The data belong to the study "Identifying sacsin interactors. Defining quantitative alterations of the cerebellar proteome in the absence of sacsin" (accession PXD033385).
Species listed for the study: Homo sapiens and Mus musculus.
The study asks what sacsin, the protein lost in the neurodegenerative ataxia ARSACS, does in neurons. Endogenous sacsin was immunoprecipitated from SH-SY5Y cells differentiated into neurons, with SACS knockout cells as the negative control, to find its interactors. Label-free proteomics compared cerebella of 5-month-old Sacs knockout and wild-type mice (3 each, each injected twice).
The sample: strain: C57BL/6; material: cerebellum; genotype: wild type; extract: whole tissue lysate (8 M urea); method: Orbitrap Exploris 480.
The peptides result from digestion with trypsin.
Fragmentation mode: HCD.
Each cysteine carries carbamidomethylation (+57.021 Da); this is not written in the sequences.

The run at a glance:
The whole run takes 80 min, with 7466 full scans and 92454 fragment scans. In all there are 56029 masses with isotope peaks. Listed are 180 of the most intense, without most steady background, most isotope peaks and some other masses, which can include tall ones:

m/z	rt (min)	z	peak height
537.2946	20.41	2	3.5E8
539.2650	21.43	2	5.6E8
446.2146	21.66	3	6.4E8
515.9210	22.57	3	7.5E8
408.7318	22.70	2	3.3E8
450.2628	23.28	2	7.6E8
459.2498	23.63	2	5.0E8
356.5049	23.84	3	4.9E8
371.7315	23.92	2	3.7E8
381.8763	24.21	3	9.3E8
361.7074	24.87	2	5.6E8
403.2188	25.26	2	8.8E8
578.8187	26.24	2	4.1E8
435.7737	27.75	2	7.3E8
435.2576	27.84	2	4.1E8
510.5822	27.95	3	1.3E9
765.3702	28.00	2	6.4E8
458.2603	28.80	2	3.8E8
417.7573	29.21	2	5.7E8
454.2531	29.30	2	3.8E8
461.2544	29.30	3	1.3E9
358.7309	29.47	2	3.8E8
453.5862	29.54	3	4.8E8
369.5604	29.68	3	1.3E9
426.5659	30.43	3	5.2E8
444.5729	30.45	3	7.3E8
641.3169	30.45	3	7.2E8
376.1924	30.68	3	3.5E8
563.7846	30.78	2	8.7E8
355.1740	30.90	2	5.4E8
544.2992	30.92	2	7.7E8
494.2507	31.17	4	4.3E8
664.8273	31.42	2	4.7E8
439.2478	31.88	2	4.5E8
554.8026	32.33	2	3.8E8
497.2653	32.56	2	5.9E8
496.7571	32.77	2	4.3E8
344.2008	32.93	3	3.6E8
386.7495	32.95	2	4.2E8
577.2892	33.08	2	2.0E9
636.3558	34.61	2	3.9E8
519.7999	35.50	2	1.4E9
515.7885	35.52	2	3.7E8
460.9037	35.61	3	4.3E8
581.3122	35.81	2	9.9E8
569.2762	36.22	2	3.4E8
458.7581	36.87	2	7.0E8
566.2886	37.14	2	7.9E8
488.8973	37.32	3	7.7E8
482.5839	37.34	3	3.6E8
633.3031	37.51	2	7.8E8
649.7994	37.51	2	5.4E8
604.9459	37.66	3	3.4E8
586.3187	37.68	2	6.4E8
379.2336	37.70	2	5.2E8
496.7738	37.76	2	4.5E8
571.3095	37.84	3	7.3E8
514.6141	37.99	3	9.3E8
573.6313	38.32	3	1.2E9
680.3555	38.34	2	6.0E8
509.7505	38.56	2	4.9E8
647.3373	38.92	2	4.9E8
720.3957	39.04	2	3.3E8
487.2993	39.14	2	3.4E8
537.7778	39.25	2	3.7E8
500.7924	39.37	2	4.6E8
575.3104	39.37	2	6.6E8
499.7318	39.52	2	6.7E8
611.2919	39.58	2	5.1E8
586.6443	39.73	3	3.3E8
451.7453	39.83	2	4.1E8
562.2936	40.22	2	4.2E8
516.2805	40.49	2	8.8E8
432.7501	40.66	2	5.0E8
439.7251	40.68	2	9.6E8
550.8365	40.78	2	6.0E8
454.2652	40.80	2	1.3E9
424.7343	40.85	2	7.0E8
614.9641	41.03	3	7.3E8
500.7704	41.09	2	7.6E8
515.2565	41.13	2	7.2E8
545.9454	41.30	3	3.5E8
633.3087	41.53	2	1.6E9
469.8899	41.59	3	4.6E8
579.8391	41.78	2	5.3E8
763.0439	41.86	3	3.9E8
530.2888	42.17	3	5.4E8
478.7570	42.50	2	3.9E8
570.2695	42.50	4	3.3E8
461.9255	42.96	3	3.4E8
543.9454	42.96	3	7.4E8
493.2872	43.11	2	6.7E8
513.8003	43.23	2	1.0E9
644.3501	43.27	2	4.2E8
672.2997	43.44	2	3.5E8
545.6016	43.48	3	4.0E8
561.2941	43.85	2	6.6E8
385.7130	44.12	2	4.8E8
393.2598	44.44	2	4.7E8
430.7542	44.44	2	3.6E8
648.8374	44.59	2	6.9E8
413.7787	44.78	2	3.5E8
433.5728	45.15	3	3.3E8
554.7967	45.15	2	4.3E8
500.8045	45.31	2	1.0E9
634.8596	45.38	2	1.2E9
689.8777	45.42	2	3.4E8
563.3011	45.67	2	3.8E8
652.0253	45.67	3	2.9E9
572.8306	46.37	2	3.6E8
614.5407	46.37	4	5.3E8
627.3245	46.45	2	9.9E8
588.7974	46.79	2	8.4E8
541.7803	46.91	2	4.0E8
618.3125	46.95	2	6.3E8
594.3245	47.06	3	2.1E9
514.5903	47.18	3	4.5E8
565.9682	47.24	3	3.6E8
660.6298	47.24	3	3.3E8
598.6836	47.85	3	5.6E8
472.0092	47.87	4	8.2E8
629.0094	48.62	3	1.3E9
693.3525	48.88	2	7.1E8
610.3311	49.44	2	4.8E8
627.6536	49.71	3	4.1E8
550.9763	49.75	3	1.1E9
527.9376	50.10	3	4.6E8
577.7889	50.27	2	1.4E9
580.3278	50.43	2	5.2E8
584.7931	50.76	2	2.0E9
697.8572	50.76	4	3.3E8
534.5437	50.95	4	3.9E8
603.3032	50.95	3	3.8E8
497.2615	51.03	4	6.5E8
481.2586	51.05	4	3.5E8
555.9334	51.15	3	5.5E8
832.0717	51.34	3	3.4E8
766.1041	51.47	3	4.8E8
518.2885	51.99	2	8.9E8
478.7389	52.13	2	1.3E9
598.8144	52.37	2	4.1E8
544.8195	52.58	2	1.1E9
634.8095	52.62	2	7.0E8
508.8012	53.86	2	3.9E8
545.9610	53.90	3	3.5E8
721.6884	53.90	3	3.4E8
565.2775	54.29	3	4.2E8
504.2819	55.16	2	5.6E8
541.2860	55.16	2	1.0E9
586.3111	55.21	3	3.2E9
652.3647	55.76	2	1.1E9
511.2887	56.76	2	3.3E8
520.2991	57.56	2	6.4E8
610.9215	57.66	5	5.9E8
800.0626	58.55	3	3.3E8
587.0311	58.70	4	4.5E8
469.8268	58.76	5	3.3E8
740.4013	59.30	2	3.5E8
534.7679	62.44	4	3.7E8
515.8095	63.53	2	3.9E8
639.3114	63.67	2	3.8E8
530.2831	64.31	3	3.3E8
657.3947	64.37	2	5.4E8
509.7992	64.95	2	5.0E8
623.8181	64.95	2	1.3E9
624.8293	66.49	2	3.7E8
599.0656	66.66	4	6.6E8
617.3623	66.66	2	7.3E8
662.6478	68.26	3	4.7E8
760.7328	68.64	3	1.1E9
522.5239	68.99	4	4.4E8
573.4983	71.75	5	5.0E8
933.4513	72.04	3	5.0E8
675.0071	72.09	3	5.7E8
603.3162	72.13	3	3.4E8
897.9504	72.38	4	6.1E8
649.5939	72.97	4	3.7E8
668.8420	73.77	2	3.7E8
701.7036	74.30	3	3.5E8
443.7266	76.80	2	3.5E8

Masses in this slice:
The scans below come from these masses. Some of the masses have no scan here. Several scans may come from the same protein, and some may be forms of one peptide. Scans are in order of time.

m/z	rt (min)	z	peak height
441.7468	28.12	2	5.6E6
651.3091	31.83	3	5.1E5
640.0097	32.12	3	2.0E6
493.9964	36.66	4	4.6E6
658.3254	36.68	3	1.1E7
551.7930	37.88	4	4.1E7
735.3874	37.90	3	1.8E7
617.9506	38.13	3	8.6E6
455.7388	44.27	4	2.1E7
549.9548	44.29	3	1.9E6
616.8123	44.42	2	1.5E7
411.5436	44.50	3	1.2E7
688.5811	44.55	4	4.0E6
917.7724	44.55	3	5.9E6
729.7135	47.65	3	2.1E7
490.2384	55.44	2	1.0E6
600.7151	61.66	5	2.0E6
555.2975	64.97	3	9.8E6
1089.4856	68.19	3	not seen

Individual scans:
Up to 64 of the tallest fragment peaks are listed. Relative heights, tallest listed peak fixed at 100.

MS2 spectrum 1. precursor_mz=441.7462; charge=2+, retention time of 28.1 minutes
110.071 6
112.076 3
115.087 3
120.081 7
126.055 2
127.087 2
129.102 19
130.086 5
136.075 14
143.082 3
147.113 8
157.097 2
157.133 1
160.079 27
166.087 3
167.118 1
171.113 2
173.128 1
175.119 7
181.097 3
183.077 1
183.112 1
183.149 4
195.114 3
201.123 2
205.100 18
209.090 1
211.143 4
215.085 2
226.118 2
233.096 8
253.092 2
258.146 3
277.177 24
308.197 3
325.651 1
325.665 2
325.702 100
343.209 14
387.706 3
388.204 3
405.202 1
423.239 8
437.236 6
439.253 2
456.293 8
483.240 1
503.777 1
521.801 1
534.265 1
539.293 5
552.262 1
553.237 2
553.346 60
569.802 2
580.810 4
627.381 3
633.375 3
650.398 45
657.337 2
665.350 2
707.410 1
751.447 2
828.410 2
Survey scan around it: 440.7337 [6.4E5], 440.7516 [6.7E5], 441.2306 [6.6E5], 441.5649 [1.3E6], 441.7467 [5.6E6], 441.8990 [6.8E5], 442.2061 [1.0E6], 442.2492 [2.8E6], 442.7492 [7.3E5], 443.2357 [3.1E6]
Fragment ions: 167.118 -> internal-PP-28, 175.119 -> y1, 183.149 -> internal-PL-28, 195.114 -> internal-PP, 205.100 -> a2, 211.143 -> internal-PL, 215.085 -> b2-18, 233.096 -> b2, 277.177 -> y5^2, 308.197 -> internal-PPL, 325.702 -> y6^2, 343.209 -> y3, 456.293 -> y4, 553.346 -> y5, 633.375 -> y6-17, 650.398 -> y6, 751.447 -> y7
Call: MTPPLPAR (very high)

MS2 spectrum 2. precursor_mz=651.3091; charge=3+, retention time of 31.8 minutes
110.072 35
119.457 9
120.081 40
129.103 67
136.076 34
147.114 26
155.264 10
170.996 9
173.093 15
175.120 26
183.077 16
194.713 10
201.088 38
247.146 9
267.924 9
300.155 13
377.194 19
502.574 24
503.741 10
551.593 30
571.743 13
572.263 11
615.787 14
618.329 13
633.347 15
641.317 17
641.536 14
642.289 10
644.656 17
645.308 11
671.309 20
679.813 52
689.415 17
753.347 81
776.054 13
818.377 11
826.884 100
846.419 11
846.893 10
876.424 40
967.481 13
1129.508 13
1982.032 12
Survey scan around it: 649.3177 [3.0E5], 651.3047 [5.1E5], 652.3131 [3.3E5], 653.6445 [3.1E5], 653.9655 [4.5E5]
Fragment ions: 110.072 -> imm H, 120.081 -> imm F, 173.093 -> a2, 175.120 -> y1, 183.077 -> b2-18, 201.088 -> b2, 247.146 -> internal-VF, 300.155 -> b3, 377.194 -> y3, 503.741 -> y9^2, 551.593 -> y14^3, 572.263 -> y10^2, 615.787 -> y11^2, 645.308 -> precursor-18^3, 671.309 -> y12-17^2, 679.813 -> y12^2, 753.347 -> y13^2, 818.377 -> y14-17^2, 826.884 -> y14^2, 876.424 -> y15^2
Call: EAVFFQSHSARAEDAMR (very high)

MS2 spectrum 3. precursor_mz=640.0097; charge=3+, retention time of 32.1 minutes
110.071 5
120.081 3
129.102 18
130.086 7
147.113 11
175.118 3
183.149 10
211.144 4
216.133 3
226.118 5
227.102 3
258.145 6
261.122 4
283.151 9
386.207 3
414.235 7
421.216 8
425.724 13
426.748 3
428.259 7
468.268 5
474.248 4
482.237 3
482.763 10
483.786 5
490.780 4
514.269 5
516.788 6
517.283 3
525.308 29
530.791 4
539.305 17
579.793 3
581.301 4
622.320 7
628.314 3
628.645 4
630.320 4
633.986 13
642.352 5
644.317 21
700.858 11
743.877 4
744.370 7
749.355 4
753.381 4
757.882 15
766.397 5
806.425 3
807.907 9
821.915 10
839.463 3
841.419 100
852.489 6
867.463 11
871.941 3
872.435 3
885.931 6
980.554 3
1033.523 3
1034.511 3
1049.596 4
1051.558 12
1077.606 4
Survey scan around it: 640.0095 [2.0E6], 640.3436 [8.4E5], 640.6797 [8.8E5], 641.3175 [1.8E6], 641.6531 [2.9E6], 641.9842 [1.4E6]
Fragment ions: 175.118 -> y1, 183.149 -> internal-PI-28, 211.144 -> internal-PI, 226.118 -> internal-PQ, 258.145 -> internal-EK, 261.122 -> internal-PY, 421.216 -> y7^2, 425.724 -> b7-17^2, 474.248 -> b8-17^2, 482.237 -> y4, 482.763 -> b8^2, 514.269 -> b4, 517.283 -> y9-18^2, 530.791 -> b9-17^2, 539.305 -> b9^2, 581.301 -> y5, 630.320 -> y11-17^2, 642.352 -> b5, 744.370 -> y6, 841.419 -> y7, 867.463 -> b7, 1034.511 -> y9-17, 1051.558 -> y9, 1077.606 -> b9
Call: IDREKPQPIPYVYGSR (very high)

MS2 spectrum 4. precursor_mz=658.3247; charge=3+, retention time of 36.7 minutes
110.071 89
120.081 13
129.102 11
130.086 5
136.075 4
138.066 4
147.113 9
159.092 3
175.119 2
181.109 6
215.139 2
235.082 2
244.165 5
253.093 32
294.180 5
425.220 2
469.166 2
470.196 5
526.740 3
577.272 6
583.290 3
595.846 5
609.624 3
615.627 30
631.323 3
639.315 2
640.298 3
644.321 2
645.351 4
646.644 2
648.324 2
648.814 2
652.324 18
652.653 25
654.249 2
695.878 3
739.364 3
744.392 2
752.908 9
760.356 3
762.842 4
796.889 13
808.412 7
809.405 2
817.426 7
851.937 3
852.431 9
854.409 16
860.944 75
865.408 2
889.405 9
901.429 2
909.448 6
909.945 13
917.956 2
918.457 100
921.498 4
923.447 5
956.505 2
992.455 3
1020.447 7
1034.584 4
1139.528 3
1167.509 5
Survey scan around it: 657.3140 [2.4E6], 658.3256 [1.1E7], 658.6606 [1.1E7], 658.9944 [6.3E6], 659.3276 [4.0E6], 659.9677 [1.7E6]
Fragment ions: 110.071 -> imm H, 129.102 -> y1-18, 130.086 -> y1-17, 136.075 -> imm Y, 147.113 -> y1, 235.082 -> b2-18, 244.165 -> y2, 253.093 -> b2, 469.166 -> b4, 470.196 -> b8^2, 526.740 -> b9^2, 583.290 -> b10^2, 595.846 -> y9^2, 645.351 -> y5, 652.324 -> precursor-18^3, 652.653 -> precursor-17^3, 654.249 -> b6, 695.878 -> y11^2, 744.392 -> y12-17^2, 752.908 -> y12^2, 808.412 -> y6, 817.426 -> y13^2, 851.937 -> y14-18^2, 852.431 -> y14-17^2, 860.944 -> y14^2, 865.408 -> b14^2, 909.448 -> y15-18^2, 909.945 -> y15-17^2, 918.457 -> y15^2, 921.498 -> y7, 1034.584 -> y8
Call: HDSENAERILYNMRPK (very high)

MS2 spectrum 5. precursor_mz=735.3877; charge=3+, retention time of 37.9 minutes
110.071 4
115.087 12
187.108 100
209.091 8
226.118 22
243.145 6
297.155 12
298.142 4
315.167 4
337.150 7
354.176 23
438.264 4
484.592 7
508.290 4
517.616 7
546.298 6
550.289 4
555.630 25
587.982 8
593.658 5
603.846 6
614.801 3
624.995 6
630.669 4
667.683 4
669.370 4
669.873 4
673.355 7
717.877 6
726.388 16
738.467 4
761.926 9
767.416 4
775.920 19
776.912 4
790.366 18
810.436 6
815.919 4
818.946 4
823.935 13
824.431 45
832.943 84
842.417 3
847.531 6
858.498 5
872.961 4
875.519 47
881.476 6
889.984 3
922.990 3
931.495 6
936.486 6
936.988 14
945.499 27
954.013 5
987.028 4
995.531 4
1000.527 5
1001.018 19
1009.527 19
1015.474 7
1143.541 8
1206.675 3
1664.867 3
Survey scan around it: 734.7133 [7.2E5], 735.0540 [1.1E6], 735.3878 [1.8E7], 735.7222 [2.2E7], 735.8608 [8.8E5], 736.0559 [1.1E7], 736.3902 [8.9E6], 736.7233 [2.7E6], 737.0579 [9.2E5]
Fragment ions: 110.071 -> imm H, 187.108 -> y2, 226.118 -> internal-PQ, 297.155 -> y3-18, 298.142 -> y3-17, 315.167 -> y3, 354.176 -> internal-PQQ, 438.264 -> b8^2, 603.846 -> b11^2, 669.370 -> b12^2, 669.873 -> b12^2 iso1, 717.877 -> b13-17^2, 726.388 -> b13^2, 738.467 -> b7, 767.416 -> b14-17^2, 775.920 -> b14^2, 823.935 -> b15-18^2, 824.431 -> b15-17^2, 832.943 -> b15^2, 847.531 -> a8, 858.498 -> b8-17, 872.961 -> b16-17^2, 875.519 -> b8, 881.476 -> b16^2, 936.486 -> b17-18^2, 936.988 -> b17-17^2, 945.499 -> b17^2, 1000.527 -> b18-18^2, 1001.018 -> b18-17^2, 1009.527 -> b18^2, 1206.675 -> b11, 1664.867 -> b15
Call: QRIGLLGHPPHMNVNPQQPA (very high)

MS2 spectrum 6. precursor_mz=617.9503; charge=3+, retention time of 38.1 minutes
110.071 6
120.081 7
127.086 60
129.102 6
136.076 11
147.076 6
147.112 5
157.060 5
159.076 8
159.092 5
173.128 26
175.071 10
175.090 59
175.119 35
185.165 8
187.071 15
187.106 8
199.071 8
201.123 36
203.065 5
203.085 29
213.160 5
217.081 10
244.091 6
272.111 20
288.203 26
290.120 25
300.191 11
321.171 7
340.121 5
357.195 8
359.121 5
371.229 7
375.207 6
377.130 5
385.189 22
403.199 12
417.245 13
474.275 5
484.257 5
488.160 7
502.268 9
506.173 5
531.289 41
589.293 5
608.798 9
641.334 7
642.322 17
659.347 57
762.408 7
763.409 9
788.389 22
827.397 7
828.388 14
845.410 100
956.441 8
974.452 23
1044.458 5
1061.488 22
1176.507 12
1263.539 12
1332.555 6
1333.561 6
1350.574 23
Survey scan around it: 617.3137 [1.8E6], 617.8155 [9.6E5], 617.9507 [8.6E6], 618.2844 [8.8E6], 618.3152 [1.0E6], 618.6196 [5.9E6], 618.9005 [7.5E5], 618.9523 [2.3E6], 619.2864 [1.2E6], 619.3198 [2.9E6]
Fragment ions: 147.076 -> internal-SS-28, 157.060 -> internal-SS-18, 159.076 -> internal-EG-28, 173.128 -> internal-SL-28, 175.071 -> internal-SS, 175.090 -> a2, 175.119 -> y1, 185.165 -> internal-LV-28, 187.071 -> internal-EG, 187.106 -> internal-VS, 199.071 -> internal-SE-18, 201.123 -> internal-SL, 203.065 -> internal-SD, 203.085 -> b2, 213.160 -> internal-LV, 217.081 -> internal-SE, 244.091 -> internal-NE, 288.203 -> y2, 290.120 -> b3, 300.191 -> internal-SLV, 321.171 -> y5-18^2, 375.207 -> a4, 377.130 -> internal-SSDS, 385.189 -> b4-18, 403.199 -> b4, 417.245 -> y3, 474.275 -> a5, 484.257 -> b5-18, 502.268 -> b5, 531.289 -> y4, 641.334 -> y5-18, 642.322 -> y5-17, 659.347 -> y5, 788.389 -> y6, 827.397 -> y7-18, 828.388 -> y7-17, 845.410 -> y7, 956.441 -> y8-18, 974.452 -> y8, 1044.458 -> y9-17, 1061.488 -> y9, 1176.507 -> y10, 1263.539 -> y11, 1332.555 -> y12-18, 1333.561 -> y12-17, 1350.574 -> y12
Call: AMSLVSSDSEGEQNELR (very high)

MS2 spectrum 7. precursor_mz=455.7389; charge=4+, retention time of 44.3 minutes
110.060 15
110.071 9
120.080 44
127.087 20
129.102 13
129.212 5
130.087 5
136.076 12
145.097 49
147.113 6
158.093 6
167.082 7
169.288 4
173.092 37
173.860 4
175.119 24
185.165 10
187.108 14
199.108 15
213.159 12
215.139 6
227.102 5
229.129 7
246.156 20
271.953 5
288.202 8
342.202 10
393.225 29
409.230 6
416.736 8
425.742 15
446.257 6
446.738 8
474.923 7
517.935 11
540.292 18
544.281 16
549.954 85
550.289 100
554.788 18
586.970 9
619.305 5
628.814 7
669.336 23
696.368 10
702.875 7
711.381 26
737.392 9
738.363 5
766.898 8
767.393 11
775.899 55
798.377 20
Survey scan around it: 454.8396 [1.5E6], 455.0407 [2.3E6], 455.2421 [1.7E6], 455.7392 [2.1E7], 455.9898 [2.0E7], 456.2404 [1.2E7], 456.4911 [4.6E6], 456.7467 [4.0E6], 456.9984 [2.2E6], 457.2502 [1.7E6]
Fragment ions: 120.080 -> imm F, 145.097 -> a2, 158.093 -> y1-17, 173.092 -> b2, 175.119 -> y1, 199.108 -> internal-TP, 227.102 -> internal-PE, 229.129 -> y2-17, 246.156 -> y2, 393.225 -> y3, 540.292 -> y4, 549.954 -> y13^3, 550.289 -> y13^3 iso1, 669.336 -> y5, 702.875 -> y11-17^2, 711.381 -> y11^2, 737.392 -> internal-PEERPK, 766.898 -> y12-18^2, 767.393 -> y12-17^2, 775.899 -> y12^2, 798.377 -> y6
Call: ATPEERPKLEEFFAR (very high)

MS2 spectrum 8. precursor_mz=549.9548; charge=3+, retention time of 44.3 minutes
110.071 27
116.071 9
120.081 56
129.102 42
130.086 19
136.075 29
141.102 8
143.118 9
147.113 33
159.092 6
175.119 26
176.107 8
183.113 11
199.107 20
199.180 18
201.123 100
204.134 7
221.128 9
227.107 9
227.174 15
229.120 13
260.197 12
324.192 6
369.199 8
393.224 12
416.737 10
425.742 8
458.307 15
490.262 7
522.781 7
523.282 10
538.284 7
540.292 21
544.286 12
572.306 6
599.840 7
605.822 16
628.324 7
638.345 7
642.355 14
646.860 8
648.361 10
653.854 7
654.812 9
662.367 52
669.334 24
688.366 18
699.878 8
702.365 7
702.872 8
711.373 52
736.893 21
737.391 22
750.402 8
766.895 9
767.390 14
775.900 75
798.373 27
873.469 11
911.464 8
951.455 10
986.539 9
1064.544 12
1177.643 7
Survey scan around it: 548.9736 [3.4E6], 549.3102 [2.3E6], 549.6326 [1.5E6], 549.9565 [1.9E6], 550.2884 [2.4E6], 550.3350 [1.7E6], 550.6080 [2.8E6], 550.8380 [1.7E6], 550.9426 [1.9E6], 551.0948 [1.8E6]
Against scan 7, the neutral mass is about 172.08 Da lighter. Shared peaks include that scan's y1, y3, y4, y5, y6, y11^2 and y12^2.
Fragment ions: 120.081 -> imm F, 175.119 -> y1, 199.107 -> a2, 369.199 -> b6^2, 393.224 -> y3, 416.737 -> b7-18^2, 425.742 -> b7^2, 490.262 -> b8^2, 540.292 -> y4, 544.286 -> precursor-17^3, 628.324 -> b10^2, 638.345 -> y10-17^2, 646.860 -> y10^2, 669.334 -> y5, 702.365 -> y11-18^2, 702.872 -> y11-17^2, 711.373 -> y11^2, 737.391 -> b6, 766.895 -> y12-18^2, 767.390 -> y12-17^2, 775.900 -> y12^2, 798.373 -> y6, 911.464 -> y7
Call: PEERPKLEEFFAR (very high)

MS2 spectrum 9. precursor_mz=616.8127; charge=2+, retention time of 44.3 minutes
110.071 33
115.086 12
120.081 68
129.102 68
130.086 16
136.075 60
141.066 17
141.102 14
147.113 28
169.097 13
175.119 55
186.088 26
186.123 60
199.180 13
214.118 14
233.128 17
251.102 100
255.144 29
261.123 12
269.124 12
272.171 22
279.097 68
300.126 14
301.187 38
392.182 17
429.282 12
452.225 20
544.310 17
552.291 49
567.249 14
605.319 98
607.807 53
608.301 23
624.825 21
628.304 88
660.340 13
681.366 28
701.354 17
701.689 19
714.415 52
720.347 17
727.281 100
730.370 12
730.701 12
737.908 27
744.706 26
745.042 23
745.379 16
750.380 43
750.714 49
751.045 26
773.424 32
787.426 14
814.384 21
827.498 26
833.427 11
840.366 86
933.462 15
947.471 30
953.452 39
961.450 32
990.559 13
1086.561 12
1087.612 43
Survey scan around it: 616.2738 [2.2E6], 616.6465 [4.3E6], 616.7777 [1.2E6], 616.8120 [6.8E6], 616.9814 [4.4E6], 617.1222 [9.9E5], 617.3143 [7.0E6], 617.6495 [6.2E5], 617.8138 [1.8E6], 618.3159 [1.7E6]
Fragment ions: 120.081 -> imm F, 175.119 -> y1, 255.144 -> y2-17, 269.124 -> b2-17, 272.171 -> y2, 552.291 -> y8^2, 605.319 -> y4, 607.807 -> precursor-18^2, 608.301 -> precursor-17^2, 628.304 -> b5, 720.347 -> y5, 814.384 -> b6, 833.427 -> y6, 933.462 -> a7, 947.471 -> y7, 961.450 -> b7
Call: ERNLDWFPR (very high)

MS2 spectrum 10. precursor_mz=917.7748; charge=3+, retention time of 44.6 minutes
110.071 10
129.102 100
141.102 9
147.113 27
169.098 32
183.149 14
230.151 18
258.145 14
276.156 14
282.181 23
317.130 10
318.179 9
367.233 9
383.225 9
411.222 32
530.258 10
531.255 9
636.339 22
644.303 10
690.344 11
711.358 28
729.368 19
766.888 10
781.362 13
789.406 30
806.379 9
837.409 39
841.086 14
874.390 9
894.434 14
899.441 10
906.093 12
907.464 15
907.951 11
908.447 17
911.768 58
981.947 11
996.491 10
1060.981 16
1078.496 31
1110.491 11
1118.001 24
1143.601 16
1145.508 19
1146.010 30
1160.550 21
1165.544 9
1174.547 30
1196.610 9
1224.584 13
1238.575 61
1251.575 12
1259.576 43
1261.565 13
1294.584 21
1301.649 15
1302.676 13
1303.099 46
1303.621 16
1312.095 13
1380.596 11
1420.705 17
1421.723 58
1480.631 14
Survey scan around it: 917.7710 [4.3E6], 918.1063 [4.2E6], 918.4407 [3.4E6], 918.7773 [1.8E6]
Fragment ions: 129.102 -> y1-18, 147.113 -> y1, 258.145 -> y2-18, 276.156 -> y2, 636.339 -> y10^2, 690.344 -> b6, 729.368 -> y12^2, 789.406 -> b7, 837.409 -> y14^2, 911.768 -> precursor-18^3, 981.947 -> y17^2, 1060.981 -> b19^2, 1078.496 -> b10, 1118.001 -> b20^2, 1143.601 -> y9, 1165.544 -> b11, 1174.547 -> b21^2, 1238.575 -> b22^2, 1294.584 -> b12, 1301.649 -> y23-18^2, 1303.099 -> b23^2, 1480.631 -> b14
Call: MRAMSLVSSDSEGEQNELRNLQEK (very high)

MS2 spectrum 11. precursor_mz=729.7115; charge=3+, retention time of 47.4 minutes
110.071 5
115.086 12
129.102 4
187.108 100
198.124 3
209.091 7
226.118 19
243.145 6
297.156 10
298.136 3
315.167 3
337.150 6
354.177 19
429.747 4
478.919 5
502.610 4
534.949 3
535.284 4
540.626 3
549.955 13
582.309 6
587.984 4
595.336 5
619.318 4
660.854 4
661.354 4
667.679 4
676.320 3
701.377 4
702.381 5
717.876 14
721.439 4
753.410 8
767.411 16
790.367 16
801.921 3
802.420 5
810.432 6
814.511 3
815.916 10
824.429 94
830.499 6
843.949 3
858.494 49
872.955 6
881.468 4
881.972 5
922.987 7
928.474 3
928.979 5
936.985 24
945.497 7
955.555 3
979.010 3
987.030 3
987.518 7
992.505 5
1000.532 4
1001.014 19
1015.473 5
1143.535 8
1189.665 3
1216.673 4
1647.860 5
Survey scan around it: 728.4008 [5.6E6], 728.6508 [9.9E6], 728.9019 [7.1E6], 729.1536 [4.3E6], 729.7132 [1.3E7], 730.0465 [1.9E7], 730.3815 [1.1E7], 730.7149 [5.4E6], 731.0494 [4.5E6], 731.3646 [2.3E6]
Compared with scan 5, the neutral mass is about 17.03 Da lighter. Shared peaks include that scan's y2 and y3. Shifted by that mass, divided by the ion's charge: scan 5's b7 to 721.439, b8 to 858.494, b8^2 to 429.747, b11 to 1189.665, b11^2 to 595.336.
Fragment ions: 110.071 -> imm H, 187.108 -> y2, 198.124 -> internal-PQ-28, 226.118 -> internal-PQ, 297.156 -> y3-18, 298.136 -> y3-17, 315.167 -> y3, 354.177 -> internal-PQQ, 429.747 -> b8^2, 595.336 -> b11^2, 660.854 -> b12^2, 661.354 -> b12^2 iso1, 676.320 -> internal-PPHMNV, 717.876 -> b13^2, 721.439 -> b7, 767.411 -> b14^2, 815.916 -> b15-17^2, 824.429 -> b15^2, 830.499 -> a8, 858.494 -> b8, 872.955 -> b16^2, 928.474 -> b17-17^2, 928.979 -> b17-17^2 iso1, 936.985 -> b17^2, 955.555 -> b9, 992.505 -> b18-17^2, 1001.014 -> b18^2, 1189.665 -> b11, 1647.860 -> b15
Call: (pyro)-QRIGLLGHPPHMNVNPQQPA (very high)

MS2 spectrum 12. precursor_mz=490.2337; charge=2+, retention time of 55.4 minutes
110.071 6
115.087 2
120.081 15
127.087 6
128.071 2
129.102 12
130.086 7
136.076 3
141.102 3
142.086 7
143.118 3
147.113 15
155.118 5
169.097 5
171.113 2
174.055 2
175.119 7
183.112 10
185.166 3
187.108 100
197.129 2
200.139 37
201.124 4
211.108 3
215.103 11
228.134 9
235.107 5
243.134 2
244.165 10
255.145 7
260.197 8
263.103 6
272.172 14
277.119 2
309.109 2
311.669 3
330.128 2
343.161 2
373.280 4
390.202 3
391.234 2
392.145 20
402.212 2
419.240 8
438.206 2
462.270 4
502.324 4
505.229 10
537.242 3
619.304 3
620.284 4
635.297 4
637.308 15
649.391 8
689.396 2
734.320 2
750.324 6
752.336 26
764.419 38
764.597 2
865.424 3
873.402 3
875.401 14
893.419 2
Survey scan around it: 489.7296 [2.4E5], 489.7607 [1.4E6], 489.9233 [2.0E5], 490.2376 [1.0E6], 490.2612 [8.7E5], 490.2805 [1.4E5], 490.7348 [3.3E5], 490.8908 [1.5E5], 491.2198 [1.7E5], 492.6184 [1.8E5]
Fragment ions: 120.081 -> imm F, 175.119 -> y1, 200.139 -> a2, 211.108 -> b2-17, 228.134 -> b2, 255.145 -> y2-17, 272.172 -> y2, 343.161 -> b3, 402.212 -> y3-17, 419.240 -> y3, 620.284 -> y4-17, 637.308 -> y4, 734.320 -> y5-18, 752.336 -> y5, 865.424 -> y6
Call: NLDW(diox)FPR (high)

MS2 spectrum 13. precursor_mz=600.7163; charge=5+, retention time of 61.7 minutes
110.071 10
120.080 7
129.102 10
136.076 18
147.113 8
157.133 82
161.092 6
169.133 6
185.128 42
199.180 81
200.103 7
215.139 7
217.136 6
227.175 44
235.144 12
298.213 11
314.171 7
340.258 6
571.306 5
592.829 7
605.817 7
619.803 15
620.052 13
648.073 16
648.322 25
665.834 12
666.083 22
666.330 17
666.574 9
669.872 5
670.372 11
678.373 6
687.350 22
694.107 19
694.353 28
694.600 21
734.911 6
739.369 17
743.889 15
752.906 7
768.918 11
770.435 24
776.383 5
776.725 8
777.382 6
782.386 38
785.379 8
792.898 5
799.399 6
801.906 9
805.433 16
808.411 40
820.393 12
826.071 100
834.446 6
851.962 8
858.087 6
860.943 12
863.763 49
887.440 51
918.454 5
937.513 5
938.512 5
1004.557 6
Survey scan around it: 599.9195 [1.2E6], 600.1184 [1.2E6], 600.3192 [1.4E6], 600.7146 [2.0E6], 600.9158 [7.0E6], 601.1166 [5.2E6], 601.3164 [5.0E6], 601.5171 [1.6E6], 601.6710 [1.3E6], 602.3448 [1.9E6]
Compared with scan 4, this peptide measures about 1026.59 Da heavier. The peaks in common include scan 4's y1, y6, y12^2, y14^2 and y15^2.
Fragment ions: 110.071 -> imm H, 129.102 -> y1-18, 136.076 -> imm Y, 147.113 -> y1, 157.133 -> internal-LA-28, 185.128 -> internal-LA, 199.180 -> a2, 227.175 -> b2, 298.213 -> internal-LLA, 340.258 -> b3, 739.369 -> y18^3, 752.906 -> y12^2, 782.386 -> y19^3, 808.411 -> y6, 826.071 -> y20^3, 860.943 -> y14^2, 863.763 -> y21^3, 887.440 -> y22^3, 918.454 -> y15^2
Call: LLLAIMESRHDSENAERILYNMRPK (high)

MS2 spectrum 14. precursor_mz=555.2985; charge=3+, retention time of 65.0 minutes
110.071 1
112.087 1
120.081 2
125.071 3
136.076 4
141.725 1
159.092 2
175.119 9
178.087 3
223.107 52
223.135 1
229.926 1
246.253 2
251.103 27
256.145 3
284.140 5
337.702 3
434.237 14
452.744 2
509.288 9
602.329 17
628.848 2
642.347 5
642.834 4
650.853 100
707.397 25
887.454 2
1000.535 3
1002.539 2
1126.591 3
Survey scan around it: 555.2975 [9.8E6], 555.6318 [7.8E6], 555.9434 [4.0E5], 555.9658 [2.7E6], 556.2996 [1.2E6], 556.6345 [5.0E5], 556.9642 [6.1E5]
Fragment ions: 112.087 -> imm R-17, 136.076 -> imm Y, 159.092 -> imm W, 175.119 -> y1, 223.107 -> a2, 251.103 -> b2, 256.145 -> internal-PW-28, 284.140 -> internal-PW, 337.702 -> y5^2, 434.237 -> y10^3, 452.744 -> y7^2, 509.288 -> y8^2, 602.329 -> y9^2, 642.347 -> y10-17^2, 650.853 -> y10^2, 707.397 -> y11^2, 887.454 -> y7-17, 1000.535 -> y8-17
Call: SYLPWLTERLTER (very high)

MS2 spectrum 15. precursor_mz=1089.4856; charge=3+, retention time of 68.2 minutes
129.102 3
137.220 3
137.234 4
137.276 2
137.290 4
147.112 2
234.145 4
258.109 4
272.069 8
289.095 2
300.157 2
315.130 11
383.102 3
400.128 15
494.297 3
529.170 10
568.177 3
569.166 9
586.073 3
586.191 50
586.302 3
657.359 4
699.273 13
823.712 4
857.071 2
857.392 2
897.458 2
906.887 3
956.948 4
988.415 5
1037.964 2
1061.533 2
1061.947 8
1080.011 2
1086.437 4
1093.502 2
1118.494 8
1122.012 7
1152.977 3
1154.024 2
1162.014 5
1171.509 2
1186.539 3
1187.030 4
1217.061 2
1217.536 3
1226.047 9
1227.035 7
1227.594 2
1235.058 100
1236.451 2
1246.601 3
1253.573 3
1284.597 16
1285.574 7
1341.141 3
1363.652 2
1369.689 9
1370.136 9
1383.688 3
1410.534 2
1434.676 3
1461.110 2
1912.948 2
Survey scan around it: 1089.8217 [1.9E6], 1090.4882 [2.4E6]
Fragment ions: 129.102 -> y1-18, 147.112 -> y1, 234.145 -> y2, 272.069 -> b2-17, 289.095 -> b2, 300.157 -> internal-EGL, 383.102 -> b3-17, 400.128 -> b3, 494.297 -> y4, 529.170 -> b4, 568.177 -> b5-18, 569.166 -> b5-17, 586.191 -> b5, 657.359 -> y5, 699.273 -> b6, 956.948 -> y14^2, 1093.502 -> y17^2, 1122.012 -> y18^2, 1186.539 -> y19^2, 1226.047 -> y20-18^2, 1235.058 -> y20^2, 1284.597 -> y21^2, 1341.141 -> y22^2, 1383.688 -> y10
Call: CQQ(-nh3)EGLVPEGSADEERDHWQQFYFLSK (low); CQ(-nh3)QEGLVPEGSADEERDHWQQFYFLSK (very low)

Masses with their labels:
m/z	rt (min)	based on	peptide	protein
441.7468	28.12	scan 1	MTPPLPAR	Gfap
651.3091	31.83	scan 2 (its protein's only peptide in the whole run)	EAVFFQSHSARAEDAMR	Polr2i (rests on one peptide)
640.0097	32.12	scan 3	IDREKPQPIPYVYGSR	G6pdx
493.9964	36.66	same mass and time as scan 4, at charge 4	HDSENAERILYNMRPK	Itpr1
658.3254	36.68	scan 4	HDSENAERILYNMRPK	Itpr1
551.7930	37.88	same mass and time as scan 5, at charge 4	QRIGLLGHPPHMNVNPQQPA	Itpr1
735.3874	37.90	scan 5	QRIGLLGHPPHMNVNPQQPA	Itpr1
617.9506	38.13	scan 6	AMSLVSSDSEGEQNELR	Itpr1
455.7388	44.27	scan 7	ATPEERPKLEEFFAR	G6pdx
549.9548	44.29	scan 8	PEERPKLEEFFAR	G6pdx
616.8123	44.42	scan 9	ERNLDWFPR	Itpr1
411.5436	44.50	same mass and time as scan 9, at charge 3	ERNLDWFPR	Itpr1
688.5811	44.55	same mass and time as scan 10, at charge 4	MRAMSLVSSDSEGEQNELRNLQEK	Itpr1
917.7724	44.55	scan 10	MRAMSLVSSDSEGEQNELRNLQEK	Itpr1
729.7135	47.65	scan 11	(pyro)-QRIGLLGHPPHMNVNPQQPA	Itpr1
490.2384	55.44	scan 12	NLDW(diox)FPR	Itpr1 (or a close relative)
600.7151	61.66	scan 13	LLLAIMESRHDSENAERILYNMRPK	Itpr1
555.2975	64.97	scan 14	SYLPWLTERLTER	Dao
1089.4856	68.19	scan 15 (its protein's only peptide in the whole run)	CQQ(-nh3)EGLVPEGSADEERDHWQQFYFLSK (uncertain)	Fbxo2, if the peptide is right (rests on one peptide)

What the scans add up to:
- Scans 3, 7 and 8: 3 peptides of Glucose-6-phosphate 1-dehydrogenase X (G6pdx, Q00612). These scans cover residues 90-104 and 472-487 of its 515 residues.
- Scans 4, 5, 6, 9, 10, 11, 12 and 13: 7 peptides of Inositol 1,4,5-trisphosphate-gated calcium channel ITPR1 (Itpr1, P11881). These scans cover residues 2094-2118, 2668-2700 and 2730-2749 of its 2749 residues. 1 of the peptides could also come from a close relative.